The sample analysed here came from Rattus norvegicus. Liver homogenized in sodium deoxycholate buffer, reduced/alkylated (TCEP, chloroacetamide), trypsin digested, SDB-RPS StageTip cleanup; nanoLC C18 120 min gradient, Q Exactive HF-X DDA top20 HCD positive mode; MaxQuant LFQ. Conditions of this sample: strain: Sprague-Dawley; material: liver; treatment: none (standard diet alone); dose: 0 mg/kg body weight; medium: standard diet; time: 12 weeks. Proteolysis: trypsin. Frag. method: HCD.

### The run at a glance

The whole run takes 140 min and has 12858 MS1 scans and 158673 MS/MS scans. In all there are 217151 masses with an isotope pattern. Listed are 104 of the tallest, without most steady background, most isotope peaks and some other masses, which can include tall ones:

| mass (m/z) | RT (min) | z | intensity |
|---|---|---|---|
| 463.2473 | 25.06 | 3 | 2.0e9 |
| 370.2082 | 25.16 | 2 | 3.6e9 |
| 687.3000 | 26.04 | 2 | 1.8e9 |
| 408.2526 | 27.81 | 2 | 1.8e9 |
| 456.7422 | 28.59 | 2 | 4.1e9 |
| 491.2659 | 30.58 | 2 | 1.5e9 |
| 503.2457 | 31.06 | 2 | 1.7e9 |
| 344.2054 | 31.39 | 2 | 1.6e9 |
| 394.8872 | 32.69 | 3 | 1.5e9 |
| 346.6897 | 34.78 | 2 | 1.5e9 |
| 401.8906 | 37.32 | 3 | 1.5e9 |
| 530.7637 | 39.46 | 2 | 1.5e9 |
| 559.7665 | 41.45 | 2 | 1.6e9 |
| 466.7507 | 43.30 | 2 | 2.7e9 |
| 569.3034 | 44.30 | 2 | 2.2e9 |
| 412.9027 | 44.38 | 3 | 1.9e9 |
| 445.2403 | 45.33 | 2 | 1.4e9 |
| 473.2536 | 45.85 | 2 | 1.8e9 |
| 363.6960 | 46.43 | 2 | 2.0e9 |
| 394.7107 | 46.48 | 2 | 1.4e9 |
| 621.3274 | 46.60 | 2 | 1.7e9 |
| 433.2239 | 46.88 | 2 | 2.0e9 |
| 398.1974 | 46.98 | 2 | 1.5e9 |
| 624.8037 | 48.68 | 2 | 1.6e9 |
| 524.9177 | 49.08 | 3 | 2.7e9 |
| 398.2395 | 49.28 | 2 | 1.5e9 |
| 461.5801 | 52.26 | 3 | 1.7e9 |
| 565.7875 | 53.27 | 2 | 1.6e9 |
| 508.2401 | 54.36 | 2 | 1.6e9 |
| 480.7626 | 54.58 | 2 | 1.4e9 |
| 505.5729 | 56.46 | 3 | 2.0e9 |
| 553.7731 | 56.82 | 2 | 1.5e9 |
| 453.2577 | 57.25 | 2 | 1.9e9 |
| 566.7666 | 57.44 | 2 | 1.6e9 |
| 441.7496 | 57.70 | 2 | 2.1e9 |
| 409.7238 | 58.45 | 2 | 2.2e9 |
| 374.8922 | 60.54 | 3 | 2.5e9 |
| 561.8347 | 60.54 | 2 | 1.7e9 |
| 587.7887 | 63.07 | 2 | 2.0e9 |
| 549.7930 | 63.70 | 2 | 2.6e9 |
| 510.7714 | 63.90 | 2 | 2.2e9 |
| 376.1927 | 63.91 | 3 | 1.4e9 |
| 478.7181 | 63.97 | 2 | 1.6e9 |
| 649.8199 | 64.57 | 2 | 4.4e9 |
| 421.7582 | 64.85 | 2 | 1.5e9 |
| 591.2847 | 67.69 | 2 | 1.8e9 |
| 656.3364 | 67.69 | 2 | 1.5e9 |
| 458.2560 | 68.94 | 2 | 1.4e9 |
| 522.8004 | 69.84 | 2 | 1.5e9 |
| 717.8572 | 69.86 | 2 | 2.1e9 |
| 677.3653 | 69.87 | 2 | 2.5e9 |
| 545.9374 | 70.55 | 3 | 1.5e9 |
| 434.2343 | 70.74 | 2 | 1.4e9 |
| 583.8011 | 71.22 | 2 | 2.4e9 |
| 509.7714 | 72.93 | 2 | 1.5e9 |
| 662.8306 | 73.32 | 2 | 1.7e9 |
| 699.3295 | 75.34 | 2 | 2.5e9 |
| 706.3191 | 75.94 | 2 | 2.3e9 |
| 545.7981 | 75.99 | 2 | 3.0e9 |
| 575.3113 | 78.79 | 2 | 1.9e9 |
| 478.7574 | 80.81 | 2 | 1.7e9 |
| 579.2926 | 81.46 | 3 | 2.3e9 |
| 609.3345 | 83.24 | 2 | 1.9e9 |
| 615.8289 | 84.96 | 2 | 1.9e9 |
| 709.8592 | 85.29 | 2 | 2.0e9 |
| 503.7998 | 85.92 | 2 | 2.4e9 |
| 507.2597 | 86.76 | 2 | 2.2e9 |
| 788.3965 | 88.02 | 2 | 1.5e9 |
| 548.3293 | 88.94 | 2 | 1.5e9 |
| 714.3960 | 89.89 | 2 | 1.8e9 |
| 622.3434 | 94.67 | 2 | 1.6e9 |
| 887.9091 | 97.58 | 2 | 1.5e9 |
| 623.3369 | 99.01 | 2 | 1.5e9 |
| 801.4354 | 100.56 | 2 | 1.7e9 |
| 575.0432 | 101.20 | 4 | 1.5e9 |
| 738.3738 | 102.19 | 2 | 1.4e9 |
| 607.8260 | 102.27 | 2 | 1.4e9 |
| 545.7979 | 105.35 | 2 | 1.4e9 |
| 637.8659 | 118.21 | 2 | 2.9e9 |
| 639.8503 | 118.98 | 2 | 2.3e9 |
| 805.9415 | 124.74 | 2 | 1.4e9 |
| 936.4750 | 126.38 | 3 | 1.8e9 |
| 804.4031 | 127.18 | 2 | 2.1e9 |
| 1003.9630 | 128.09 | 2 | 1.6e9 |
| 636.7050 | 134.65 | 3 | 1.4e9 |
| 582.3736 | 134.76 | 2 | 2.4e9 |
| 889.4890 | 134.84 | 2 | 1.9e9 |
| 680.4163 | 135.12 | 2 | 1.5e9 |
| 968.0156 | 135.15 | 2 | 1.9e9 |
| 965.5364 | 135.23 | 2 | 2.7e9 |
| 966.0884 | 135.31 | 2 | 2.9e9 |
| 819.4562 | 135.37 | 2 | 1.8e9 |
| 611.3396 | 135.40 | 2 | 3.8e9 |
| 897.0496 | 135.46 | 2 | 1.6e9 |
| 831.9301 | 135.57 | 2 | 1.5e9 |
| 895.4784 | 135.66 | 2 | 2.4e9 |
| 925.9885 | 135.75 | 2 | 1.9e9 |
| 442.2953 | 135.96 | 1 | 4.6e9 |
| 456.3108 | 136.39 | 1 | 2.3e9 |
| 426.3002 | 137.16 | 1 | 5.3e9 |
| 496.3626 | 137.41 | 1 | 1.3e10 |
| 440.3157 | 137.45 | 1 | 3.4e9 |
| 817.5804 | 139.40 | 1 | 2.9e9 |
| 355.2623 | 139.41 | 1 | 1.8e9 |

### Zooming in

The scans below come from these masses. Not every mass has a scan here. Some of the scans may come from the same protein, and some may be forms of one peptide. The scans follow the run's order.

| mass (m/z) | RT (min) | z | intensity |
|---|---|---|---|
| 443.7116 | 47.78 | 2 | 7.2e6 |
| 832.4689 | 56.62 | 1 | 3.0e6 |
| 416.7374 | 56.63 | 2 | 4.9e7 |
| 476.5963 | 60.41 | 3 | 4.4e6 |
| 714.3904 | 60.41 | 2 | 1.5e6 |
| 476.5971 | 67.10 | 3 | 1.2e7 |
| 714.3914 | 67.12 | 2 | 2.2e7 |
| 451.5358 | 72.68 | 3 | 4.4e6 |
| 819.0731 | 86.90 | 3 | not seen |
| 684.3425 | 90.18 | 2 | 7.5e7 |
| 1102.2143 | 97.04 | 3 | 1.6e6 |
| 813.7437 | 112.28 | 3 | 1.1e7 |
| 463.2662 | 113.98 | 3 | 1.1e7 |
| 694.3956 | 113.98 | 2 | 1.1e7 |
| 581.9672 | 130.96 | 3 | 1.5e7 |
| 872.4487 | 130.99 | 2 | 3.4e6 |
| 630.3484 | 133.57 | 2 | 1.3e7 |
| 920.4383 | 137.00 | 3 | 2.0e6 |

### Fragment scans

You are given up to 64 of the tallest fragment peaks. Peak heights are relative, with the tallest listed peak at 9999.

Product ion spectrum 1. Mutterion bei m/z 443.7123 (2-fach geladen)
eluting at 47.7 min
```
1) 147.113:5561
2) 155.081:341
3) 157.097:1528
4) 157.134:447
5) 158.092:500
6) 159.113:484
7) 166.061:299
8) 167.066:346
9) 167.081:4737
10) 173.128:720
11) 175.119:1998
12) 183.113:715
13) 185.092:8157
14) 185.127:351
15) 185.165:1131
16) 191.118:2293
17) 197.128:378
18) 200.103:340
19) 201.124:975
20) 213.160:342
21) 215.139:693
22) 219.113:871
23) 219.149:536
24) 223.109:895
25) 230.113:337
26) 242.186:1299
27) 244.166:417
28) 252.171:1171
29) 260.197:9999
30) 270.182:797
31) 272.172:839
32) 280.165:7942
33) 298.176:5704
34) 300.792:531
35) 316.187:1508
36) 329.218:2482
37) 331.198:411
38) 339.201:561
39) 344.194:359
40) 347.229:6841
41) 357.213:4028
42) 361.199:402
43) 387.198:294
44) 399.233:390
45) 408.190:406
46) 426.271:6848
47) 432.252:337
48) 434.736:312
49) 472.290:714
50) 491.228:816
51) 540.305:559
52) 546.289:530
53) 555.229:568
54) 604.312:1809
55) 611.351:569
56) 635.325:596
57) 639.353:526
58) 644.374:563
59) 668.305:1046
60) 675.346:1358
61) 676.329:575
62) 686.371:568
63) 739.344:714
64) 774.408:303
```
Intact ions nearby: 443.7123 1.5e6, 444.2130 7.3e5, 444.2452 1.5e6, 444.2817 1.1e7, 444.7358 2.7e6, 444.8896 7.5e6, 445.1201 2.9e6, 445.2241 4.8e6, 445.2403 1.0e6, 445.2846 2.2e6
Peak annotations: {"y1 +K": 147.113, "y3 +NM[Oxidation]": 408.190, "y4 +M[Oxidation]": 555.229, "y5 +L": 668.305, "y6 +A": 739.344, "b2 +FA": 219.113, "y3-64": 344.194, "y4-64": 491.228, "y5-64": 604.312, "y6-64": 675.346, "a2": 191.118}
Call: FALM[Oxidation]NM[Oxidation]K (prob. 90%)

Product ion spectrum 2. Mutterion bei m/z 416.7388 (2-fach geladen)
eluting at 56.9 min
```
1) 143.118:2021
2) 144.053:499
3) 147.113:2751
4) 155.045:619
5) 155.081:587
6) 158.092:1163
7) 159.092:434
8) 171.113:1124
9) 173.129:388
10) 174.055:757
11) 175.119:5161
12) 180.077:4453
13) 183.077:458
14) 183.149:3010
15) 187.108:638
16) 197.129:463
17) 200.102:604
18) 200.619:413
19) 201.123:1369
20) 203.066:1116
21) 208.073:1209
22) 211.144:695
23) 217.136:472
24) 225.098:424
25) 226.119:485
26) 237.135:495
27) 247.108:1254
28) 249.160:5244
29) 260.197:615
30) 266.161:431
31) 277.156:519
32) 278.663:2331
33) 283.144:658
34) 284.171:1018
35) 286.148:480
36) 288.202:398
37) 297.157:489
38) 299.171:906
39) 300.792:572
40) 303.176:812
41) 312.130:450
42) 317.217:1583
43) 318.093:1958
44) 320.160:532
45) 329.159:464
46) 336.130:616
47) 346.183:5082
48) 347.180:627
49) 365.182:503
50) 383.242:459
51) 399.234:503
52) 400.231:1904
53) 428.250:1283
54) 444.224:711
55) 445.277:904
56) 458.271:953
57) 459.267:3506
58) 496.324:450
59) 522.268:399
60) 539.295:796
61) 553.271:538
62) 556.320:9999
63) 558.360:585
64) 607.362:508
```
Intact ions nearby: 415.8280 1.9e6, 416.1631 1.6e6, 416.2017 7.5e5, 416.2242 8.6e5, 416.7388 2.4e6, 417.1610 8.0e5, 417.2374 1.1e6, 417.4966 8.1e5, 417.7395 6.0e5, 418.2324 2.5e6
Peak annotations: {"y1 +R": 175.119, "y3 +GN": 346.183, "y4 +I": 459.267, "y5 +P": 556.320, "y5^2+": 278.663, "b2 +LY": 277.156, "y1-17": 158.092, "y3-17": 329.159, "y5-17": 539.295, "a2": 249.160, "int IG-28": 143.118, "int IG": 171.113, "int PI-28": 183.149, "int PI": 211.144}
Call: LYPIGNR (prob. 90%)

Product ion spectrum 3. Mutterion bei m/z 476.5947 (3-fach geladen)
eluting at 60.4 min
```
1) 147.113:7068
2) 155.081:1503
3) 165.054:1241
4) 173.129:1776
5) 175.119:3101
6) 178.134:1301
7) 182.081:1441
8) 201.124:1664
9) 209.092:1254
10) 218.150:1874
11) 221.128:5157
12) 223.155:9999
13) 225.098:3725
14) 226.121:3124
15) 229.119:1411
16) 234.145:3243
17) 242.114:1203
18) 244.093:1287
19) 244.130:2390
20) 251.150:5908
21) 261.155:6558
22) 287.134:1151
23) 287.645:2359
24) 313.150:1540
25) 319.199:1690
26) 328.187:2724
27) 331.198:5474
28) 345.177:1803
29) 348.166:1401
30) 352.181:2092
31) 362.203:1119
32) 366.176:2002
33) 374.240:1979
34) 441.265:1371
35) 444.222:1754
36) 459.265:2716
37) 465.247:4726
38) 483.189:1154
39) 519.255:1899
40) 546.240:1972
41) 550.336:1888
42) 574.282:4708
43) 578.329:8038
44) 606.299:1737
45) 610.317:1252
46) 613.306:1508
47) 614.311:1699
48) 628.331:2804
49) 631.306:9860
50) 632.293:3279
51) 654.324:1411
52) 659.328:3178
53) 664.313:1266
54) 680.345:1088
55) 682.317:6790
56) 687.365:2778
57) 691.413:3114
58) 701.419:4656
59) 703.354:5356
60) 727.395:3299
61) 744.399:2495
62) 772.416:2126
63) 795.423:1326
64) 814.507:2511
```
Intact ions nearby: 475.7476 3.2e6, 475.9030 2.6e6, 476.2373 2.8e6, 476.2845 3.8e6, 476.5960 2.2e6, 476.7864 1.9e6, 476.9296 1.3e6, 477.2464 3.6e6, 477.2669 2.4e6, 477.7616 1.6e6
Peak annotations: {"y1 +K": 147.113, "y2 +S": 234.145, "y3 +P": 331.198, "y7": 687.365, "y9^2+ +EI": 465.247, "b5": 628.331, "b5-18": 610.317, "b6-18^2+": 362.203}
Call: KLQEEIDGALPSK (prob. 98%)

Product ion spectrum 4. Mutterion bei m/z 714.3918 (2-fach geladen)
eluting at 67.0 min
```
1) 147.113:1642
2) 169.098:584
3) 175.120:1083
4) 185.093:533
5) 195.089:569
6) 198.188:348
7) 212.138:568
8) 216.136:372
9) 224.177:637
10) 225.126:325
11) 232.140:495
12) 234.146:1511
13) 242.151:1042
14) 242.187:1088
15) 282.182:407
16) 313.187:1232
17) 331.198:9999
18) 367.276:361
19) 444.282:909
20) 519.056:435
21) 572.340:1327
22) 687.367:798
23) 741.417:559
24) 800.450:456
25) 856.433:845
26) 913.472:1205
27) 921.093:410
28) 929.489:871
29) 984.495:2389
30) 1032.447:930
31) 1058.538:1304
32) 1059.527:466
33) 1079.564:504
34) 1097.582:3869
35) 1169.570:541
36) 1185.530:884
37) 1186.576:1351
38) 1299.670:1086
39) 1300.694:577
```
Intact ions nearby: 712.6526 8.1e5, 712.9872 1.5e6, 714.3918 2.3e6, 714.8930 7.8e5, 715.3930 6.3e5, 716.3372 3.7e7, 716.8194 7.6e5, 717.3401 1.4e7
Same neutral mass as scan 3, in a different charge state, but 7 min later. The peaks in common include scan 3's y1, y2, y3 and y7.
Peak annotations: {"y1 +K": 147.113, "y2 +S": 234.146, "y3 +P": 331.198, "y4 +L": 444.282, "y6 +GA": 572.340, "y7 +D": 687.367, "y8 +I": 800.450, "y9 +E": 929.489, "y10 +E": 1058.538, "y11 +Q": 1186.576, "y12 +L": 1299.670, "b2 +KL": 242.187, "b6": 741.417, "b7 +D": 856.433, "b8 +G": 913.472, "b9 +A": 984.495, "b10 +L": 1097.582, "y2-18": 216.136, "y3-18": 313.187, "y11-17": 1169.570, "b2-18": 224.177, "b10-18": 1079.564, "int PS": 185.093, "int LQ": 242.151, "int ALP": 282.182}
Call: KLQEEIDGALPSK (prob. 99%)

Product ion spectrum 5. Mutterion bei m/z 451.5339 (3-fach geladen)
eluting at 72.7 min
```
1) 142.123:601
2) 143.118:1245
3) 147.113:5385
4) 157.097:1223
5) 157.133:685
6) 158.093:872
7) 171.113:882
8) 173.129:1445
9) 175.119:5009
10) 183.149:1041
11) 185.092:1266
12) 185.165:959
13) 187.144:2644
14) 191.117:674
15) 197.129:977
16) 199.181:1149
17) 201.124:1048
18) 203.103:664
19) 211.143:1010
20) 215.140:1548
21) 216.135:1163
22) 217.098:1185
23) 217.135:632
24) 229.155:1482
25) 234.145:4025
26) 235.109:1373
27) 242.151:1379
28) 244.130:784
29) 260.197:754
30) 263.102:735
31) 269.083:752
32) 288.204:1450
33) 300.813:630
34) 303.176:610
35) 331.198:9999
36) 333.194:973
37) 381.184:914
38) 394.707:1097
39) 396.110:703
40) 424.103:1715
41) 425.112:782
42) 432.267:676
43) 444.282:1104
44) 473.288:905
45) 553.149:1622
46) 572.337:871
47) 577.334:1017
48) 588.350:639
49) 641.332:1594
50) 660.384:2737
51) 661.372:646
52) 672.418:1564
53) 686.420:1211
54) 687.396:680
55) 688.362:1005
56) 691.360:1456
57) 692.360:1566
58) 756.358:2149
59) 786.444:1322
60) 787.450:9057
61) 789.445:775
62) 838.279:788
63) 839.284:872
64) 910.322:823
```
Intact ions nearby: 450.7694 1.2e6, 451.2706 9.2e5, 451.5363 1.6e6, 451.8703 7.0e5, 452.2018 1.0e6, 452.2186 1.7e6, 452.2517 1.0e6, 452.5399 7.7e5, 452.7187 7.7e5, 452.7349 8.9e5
Compared with scan 3, this peptide measures about 75.18 Da lighter. Recurring here: that scan's y1, y2 and y3. Moved by the same mass: that scan's b5 to 553.149 (b4 here).
Peak annotations: {"y1 +K": 147.113, "y2 +S": 234.145, "y3 +P": 331.198, "y4 +L": 444.282, "y6 +GA": 572.337, "b2 +LQ": 242.151, "b3 +E[Cation:Fe]": 424.103, "b4 +E": 553.149, "b7 +IDG": 838.279, "y2-18": 216.135, "y3-18^2+": 157.097, "a3": 396.110}
Call: LQEEIDGALPSK and an iron(III) ion in place of three protons (+52.911 Da), position not fixed by the fragments (prob. 90%)

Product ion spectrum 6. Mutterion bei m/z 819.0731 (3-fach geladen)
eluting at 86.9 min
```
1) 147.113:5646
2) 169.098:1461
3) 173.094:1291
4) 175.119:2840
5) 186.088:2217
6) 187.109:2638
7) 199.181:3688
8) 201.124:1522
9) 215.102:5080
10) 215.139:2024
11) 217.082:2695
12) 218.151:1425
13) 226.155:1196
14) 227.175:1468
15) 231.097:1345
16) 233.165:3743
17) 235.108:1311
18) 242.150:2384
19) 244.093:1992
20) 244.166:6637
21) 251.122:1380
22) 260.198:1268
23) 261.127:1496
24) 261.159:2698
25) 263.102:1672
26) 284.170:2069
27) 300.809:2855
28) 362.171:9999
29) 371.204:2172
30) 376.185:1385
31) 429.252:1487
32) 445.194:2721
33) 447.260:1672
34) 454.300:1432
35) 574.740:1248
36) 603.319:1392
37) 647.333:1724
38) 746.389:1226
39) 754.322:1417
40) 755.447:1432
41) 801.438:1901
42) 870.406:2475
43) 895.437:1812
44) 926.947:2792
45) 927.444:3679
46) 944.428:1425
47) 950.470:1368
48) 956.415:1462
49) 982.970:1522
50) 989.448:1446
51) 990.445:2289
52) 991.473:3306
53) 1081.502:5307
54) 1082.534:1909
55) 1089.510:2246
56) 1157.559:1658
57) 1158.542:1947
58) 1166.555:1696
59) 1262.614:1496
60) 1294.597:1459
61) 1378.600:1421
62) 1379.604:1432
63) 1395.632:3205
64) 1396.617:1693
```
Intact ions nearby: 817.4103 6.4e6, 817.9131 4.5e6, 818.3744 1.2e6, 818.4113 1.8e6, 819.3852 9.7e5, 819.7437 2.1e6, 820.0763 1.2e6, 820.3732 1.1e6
Peak annotations: {"y1 +K": 147.113, "y2 +H": 284.170, "y3 +S": 371.204, "y10": 1157.559, "y11 +H": 1294.597, "y15^2+": 870.406, "y16^2+ +L": 926.947, "b2 +VD": 215.102, "b3 +F": 362.171, "b5 +LQ": 603.319, "a2": 187.109, "int DFL": 376.185, "y16^2+ M+1": 927.444}
Call: VDFLQLM[Oxidation]LNAHNNSKDEVSHK (prob. 90%)

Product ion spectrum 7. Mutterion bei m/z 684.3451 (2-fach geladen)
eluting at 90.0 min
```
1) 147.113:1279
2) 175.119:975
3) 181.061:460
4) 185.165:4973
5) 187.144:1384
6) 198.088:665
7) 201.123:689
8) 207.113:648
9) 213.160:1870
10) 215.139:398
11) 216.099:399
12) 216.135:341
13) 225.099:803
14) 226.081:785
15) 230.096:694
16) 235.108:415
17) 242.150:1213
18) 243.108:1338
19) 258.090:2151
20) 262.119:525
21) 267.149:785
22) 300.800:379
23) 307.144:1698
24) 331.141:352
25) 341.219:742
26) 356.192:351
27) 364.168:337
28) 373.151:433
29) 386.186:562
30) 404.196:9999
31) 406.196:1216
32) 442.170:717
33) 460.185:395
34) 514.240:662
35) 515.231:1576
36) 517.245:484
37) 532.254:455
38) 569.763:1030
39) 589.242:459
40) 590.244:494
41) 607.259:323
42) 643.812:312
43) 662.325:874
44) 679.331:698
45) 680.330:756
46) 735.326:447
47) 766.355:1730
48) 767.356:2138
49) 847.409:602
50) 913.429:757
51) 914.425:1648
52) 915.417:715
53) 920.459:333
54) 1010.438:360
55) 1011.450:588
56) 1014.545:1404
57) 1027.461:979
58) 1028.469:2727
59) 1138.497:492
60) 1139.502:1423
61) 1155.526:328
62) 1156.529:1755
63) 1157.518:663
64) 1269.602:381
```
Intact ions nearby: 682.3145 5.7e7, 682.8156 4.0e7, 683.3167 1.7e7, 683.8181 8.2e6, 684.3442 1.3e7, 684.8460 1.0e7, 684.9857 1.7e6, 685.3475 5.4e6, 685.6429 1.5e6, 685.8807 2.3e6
Peak annotations: {"y1 +K": 147.113, "y2 +C[Carbamidomethyl]": 307.144, "y3 +P": 404.196, "y4 +Q": 532.254, "y6 +SF": 766.355, "y7 +F": 913.429, "y8 +N": 1027.461, "y8^2+": 514.240, "y9 +Q": 1155.526, "b2 +VL": 213.160, "b3 +Q": 341.219, "y3-18": 386.186, "y4-17": 515.231, "y8-17": 1010.438, "y9-17": 1138.497, "a2": 185.165, "int FS-28": 207.113, "int PC[Carbamidomethyl]-28": 230.096, "int FS": 235.108, "int LQ": 242.150, "int QN": 243.108, "int PC[Carbamidomethyl]": 258.090, "int NF": 262.119, "int LQN": 356.192}
Call: VLQNFSFQPC[Carbamidomethyl]K (prob. 99%)

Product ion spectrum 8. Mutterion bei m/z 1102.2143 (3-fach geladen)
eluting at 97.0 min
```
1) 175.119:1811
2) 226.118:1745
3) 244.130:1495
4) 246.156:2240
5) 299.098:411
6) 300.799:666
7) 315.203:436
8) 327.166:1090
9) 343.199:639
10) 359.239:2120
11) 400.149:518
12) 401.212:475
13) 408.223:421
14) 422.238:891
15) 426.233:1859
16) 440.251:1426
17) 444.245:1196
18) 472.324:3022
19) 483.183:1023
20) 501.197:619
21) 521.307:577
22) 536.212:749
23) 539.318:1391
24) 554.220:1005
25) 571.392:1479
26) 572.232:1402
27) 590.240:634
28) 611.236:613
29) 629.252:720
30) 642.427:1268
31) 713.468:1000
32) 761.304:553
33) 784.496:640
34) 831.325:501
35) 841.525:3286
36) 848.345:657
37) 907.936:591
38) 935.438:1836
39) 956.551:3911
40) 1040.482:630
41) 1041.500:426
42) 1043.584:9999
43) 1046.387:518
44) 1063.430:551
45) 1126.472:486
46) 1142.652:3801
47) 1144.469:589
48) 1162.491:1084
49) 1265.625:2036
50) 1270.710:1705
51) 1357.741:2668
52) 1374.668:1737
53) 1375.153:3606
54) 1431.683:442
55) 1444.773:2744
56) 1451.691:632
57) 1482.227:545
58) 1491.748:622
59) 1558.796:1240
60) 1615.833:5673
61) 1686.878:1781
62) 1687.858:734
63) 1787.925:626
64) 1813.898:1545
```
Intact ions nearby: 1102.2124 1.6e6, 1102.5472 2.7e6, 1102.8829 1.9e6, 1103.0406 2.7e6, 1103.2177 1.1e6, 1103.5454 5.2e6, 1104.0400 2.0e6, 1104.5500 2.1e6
Peak annotations: {"y1 +R": 175.119, "y3 +PE": 401.212, "y8": 1040.482, "y10 +PK": 1265.625, "y11 +W": 1451.691, "y14 +PQH": 1813.898, "y22^2+": 1374.668, "b3 +GSV": 244.130, "b4 +V": 343.199, "b5 +T": 444.245, "b14": 1491.748, "b3-18": 226.118, "b5-18": 426.233, "b6-18": 539.318, "b24-18^2+": 1375.153, "a4": 315.203}
Call: GSVVTIPTYALHHDPQHWPKPEEFHPER (prob. 90%)

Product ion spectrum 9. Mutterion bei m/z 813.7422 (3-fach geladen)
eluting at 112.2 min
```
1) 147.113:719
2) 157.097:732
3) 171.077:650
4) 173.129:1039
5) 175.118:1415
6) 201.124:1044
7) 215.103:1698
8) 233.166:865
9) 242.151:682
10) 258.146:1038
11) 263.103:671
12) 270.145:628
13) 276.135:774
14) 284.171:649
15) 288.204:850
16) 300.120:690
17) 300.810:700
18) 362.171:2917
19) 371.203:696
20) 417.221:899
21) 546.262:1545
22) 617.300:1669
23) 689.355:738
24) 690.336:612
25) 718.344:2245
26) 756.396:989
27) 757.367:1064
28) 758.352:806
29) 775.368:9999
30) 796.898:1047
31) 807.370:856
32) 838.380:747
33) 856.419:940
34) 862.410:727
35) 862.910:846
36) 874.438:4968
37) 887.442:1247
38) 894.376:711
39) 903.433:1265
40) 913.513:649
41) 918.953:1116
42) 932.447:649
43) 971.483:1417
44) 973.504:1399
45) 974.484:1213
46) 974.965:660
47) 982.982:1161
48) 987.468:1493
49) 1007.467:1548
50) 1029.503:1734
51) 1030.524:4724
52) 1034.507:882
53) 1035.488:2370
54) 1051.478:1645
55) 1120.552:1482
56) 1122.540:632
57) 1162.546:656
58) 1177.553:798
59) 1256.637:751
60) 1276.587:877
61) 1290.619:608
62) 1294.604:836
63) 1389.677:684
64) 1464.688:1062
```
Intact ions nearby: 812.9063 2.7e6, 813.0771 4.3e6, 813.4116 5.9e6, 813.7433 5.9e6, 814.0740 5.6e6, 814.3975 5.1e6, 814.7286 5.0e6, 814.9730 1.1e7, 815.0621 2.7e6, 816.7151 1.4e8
Relative to scan 6, the neutral mass is about 15.99 Da lighter. The peaks in common include that scan's b2, b3, y1, y2, y3 and y11. Shifted by that mass, divided by the ion's charge: that scan's y15^2+ to 862.410, y16^2+ to 918.953.
Peak annotations: {"y1 +K": 147.113, "y2 +H": 284.171, "y3 +S": 371.203, "y11": 1294.604, "y14^2+ +LNA": 796.898, "y15^2+ +M": 862.410, "y16^2+ +L": 918.953, "y17^2+ +Q": 982.982, "b2 +VD": 215.103, "b3 +F": 362.171, "y18-18^2+": 1030.524, "b12-17^2+": 690.336, "y15^2+ M+1": 862.910}
Call: VDFLQLMLNAHNNSKDEVSHK (prob. 99%)
Probable co-eluting peptide: STEPC[Carbamidomethyl]AHLLISSIGVVGTAEQNR, charge 3, m/z 813.75; its peaks: y1 175.118, y3 417.221, y4 546.262, y5 617.300, y6 718.344, y7 775.368, y8 874.438, y9 973.504

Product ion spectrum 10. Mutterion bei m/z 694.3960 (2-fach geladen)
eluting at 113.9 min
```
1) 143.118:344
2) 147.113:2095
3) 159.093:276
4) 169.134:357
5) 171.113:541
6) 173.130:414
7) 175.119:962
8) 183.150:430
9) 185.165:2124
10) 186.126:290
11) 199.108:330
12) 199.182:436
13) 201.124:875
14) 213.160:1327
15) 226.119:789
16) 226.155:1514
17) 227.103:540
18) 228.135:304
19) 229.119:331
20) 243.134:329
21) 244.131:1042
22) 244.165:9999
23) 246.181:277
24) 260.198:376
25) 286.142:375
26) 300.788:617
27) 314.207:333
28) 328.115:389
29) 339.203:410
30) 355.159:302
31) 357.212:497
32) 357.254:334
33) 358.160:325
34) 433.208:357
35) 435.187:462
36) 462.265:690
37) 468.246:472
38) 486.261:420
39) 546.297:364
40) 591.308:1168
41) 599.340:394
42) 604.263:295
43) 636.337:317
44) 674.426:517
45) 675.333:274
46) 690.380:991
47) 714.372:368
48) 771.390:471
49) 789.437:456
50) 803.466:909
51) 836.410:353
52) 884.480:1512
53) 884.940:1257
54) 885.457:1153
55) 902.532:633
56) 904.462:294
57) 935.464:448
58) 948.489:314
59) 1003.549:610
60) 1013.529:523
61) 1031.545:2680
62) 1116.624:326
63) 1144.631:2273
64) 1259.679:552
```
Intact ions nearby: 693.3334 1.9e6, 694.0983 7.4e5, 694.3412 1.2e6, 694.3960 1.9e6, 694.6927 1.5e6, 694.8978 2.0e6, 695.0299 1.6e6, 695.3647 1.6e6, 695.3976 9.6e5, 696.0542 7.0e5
Peak annotations: {"y1 +K": 147.113, "y2 +P": 244.165, "y3 +I": 357.254, "y6 +GLF": 674.426, "y7 +D": 789.437, "y8 +L": 902.532, "y11 +DIE": 1259.679, "b2 +KD": 244.131, "b3 +I": 357.212, "b4 +E": 486.261, "b5 +L": 599.340, "b6 +D": 714.372, "b7 +G": 771.390, "b8 +L": 884.480, "b9 +F": 1031.545, "b10 +I": 1144.631, "y2-18": 226.155, "b2-18": 226.119, "b2-17": 227.103, "b3-18": 339.203, "b4-18": 468.246, "b9-18": 1013.529, "a9": 1003.549, "int GL-28": 143.118, "int GL": 171.113, "int DI-28": 201.124, "int DI": 229.119, "int IE": 243.134, "int LDG": 286.142, "int DIE": 358.160, "int DGLF": 433.208}
Call: KDIELDGLFIPK (prob. 99%)

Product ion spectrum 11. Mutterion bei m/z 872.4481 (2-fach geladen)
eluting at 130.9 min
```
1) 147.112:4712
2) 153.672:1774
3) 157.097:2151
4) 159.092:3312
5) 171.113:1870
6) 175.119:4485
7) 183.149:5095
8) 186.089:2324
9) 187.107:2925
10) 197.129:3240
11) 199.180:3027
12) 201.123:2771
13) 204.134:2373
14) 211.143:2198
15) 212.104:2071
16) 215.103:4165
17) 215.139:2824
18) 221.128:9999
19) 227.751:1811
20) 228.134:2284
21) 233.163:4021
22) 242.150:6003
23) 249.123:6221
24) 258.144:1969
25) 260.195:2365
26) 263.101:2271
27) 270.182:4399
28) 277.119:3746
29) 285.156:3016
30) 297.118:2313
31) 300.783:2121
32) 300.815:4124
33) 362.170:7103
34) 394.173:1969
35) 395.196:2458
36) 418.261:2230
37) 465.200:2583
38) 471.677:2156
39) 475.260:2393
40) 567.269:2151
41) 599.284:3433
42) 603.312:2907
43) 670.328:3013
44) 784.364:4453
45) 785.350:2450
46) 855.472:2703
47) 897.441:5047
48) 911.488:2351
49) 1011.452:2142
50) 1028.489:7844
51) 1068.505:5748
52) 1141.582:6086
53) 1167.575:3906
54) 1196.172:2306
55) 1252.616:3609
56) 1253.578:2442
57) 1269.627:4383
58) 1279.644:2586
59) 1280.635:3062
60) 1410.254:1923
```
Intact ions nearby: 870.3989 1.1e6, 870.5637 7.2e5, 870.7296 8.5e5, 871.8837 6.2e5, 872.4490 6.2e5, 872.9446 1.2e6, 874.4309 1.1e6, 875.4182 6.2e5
Against scan 9, this peptide measures about 695.32 Da lighter. Shared peaks include scan 9's b2, b3 and y1. Shifted by that mass: scan 9's y11 to 599.284 (y5 here).
Peak annotations: {"y1 +K": 147.112, "y5": 599.284, "y6 +A": 670.328, "y7 +N": 784.364, "y8 +L": 897.441, "y9 +M": 1028.489, "y10 +L": 1141.582, "y11 +Q": 1269.627, "b2 +VD": 215.103, "b3 +F": 362.170, "b4 +L": 475.260, "b5 +Q": 603.312, "y9-17": 1011.452, "y11-17": 1252.616, "a2": 187.107}
Call: VDFLQLMLNAHNNSK (prob. 99%)

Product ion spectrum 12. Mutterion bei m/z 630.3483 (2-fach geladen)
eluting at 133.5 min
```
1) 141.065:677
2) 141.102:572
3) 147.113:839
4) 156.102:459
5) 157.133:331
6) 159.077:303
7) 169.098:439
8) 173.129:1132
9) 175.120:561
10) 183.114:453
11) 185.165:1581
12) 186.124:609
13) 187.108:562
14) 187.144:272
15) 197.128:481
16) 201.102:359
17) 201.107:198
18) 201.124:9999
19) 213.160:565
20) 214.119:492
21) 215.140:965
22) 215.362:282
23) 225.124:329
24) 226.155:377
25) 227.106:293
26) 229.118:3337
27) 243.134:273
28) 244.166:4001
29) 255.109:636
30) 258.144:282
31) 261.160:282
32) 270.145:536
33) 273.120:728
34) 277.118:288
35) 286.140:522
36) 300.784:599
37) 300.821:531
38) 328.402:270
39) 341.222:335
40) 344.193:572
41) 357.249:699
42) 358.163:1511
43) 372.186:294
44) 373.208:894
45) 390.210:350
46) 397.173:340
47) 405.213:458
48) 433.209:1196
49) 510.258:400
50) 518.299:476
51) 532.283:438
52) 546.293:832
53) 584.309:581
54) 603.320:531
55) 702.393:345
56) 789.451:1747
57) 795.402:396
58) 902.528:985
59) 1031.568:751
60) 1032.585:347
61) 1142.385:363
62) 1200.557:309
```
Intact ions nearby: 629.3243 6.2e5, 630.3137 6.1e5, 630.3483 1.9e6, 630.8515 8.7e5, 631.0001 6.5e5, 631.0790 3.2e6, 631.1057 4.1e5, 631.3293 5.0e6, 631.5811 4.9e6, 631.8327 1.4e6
Relative to scan 10, this peptide measures about 128.10 Da lighter. Shared peaks include that scan's y1, y2, y3, y7 and y8. Moved by the same mass: that scan's b3 to 229.118 (b2 here), b4 to 358.163 (b3 here).
Peak annotations: {"y1 +K": 147.113, "y2 +P": 244.166, "y3 +I": 357.249, "y7": 789.451, "y8 +L": 902.528, "y9 +E": 1031.568, "b2 +DI": 229.118, "b3 +E": 358.163, "y2-18": 226.155, "a2": 201.124, "int IE-28": 215.140, "int IE-18": 225.124, "int IE": 243.134, "int LF": 261.160, "int LDG": 286.140, "int DGLF": 433.209}
Call: DIELDGLFIPK (prob. 99%)

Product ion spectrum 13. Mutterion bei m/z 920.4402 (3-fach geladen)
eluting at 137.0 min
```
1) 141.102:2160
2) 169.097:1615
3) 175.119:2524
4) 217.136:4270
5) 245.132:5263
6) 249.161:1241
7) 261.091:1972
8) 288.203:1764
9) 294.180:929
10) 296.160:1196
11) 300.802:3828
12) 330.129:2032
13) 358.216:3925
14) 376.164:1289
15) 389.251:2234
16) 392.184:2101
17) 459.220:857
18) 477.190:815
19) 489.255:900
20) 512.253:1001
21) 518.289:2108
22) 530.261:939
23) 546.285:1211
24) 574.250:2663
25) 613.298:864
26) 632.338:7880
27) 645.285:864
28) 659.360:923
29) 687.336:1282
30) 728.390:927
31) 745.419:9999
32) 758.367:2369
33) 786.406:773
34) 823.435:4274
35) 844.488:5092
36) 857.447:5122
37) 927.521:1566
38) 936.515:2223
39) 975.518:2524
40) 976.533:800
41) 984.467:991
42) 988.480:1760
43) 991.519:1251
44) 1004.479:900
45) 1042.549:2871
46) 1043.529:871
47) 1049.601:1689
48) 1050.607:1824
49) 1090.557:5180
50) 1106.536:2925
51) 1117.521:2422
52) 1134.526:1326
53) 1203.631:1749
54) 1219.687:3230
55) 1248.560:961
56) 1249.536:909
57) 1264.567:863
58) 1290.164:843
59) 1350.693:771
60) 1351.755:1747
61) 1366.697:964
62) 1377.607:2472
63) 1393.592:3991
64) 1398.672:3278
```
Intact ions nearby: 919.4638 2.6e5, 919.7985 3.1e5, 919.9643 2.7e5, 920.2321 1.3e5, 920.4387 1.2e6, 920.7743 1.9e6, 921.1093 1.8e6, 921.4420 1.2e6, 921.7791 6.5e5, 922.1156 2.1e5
Peak annotations: {"y1 +R": 175.119, "y2 +L": 288.203, "y3 +T": 389.251, "y4 +E": 518.289, "y5 +N": 632.338, "y6 +L": 745.419, "y7 +V": 844.488, "y8 +M": 975.518, "y9 +D": 1090.557, "y10 +L": 1203.631, "y11 +Y": 1366.697, "b2 +AP": 169.097, "b5 +PTY": 530.261, "b6 +D": 645.285, "b7 +I": 758.367, "b8 +V": 857.447, "b9 +M": 988.480, "b10 +E": 1117.521, "b11 +M[Oxidation]": 1264.567, "b12 +E": 1393.592, "y6-17": 728.390, "y18-18^2+": 1106.536, "b5-18": 512.253, "a2": 141.102, "int ME": 261.091, "int PPT": 296.160, "int YDI": 392.184, "int PPTY": 459.220, "int PPTYD": 574.250, "int PPTYDI": 687.336}
Call: APPTYDIVMEM[Oxidation]EYLDMVLNETLR (prob. 95%)

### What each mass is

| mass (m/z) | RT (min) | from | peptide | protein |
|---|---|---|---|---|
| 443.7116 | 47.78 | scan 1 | FALM[Oxidation]NM[Oxidation]K | Cyp3a2 (or a close relative) |
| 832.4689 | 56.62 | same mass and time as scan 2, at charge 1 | LYPIGNR | Cyp3a2 (or a close relative) |
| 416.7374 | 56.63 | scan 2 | LYPIGNR | Cyp3a2 (or a close relative) |
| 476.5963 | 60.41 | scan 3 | KLQEEIDGALPSK | Cyp3a2 |
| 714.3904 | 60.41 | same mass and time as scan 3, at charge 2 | KLQEEIDGALPSK | Cyp3a2 |
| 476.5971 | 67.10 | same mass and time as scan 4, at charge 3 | KLQEEIDGALPSK | Cyp3a2 |
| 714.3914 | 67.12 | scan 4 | KLQEEIDGALPSK | Cyp3a2 |
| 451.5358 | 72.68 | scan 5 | LQEEIDGALPSK + an iron(III) ion in place of three protons (+52.911 Da) (site open) | Cyp3a2 |
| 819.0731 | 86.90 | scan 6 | VDFLQLM[Oxidation]LNAHNNSKDEVSHK | Cyp3a2 |
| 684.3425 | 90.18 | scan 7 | VLQNFSFQPC[Carbamidomethyl]K | Cyp3a2 (or a close relative) |
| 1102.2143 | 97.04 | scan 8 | GSVVTIPTYALHHDPQHWPKPEEFHPER | Cyp3a2 |
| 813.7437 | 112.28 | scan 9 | VDFLQLMLNAHNNSKDEVSHK | Cyp3a2 |
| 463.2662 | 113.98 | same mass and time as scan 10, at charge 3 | KDIELDGLFIPK | Cyp3a2 |
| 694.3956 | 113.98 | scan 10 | KDIELDGLFIPK | Cyp3a2 |
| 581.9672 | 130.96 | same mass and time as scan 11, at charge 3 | VDFLQLMLNAHNNSK | Cyp3a2 |
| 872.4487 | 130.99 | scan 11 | VDFLQLMLNAHNNSK | Cyp3a2 |
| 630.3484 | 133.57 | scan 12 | DIELDGLFIPK | Cyp3a2 |
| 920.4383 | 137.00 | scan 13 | APPTYDIVMEM[Oxidation]EYLDMVLNETLR | Cyp3a2 |

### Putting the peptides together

- Scans 1, 2, 3, 4, 5, 6, 7, 8, 9, 10, 11, 12 and 13: 11 peptides of Cytochrome P450 3A2 (Cyp3a2, P05183). These scans cover residues 269-289, 331-373, 380-419, 448-454 and 460-470 of its 504 residues. 3 of the peptides could also come from a close relative.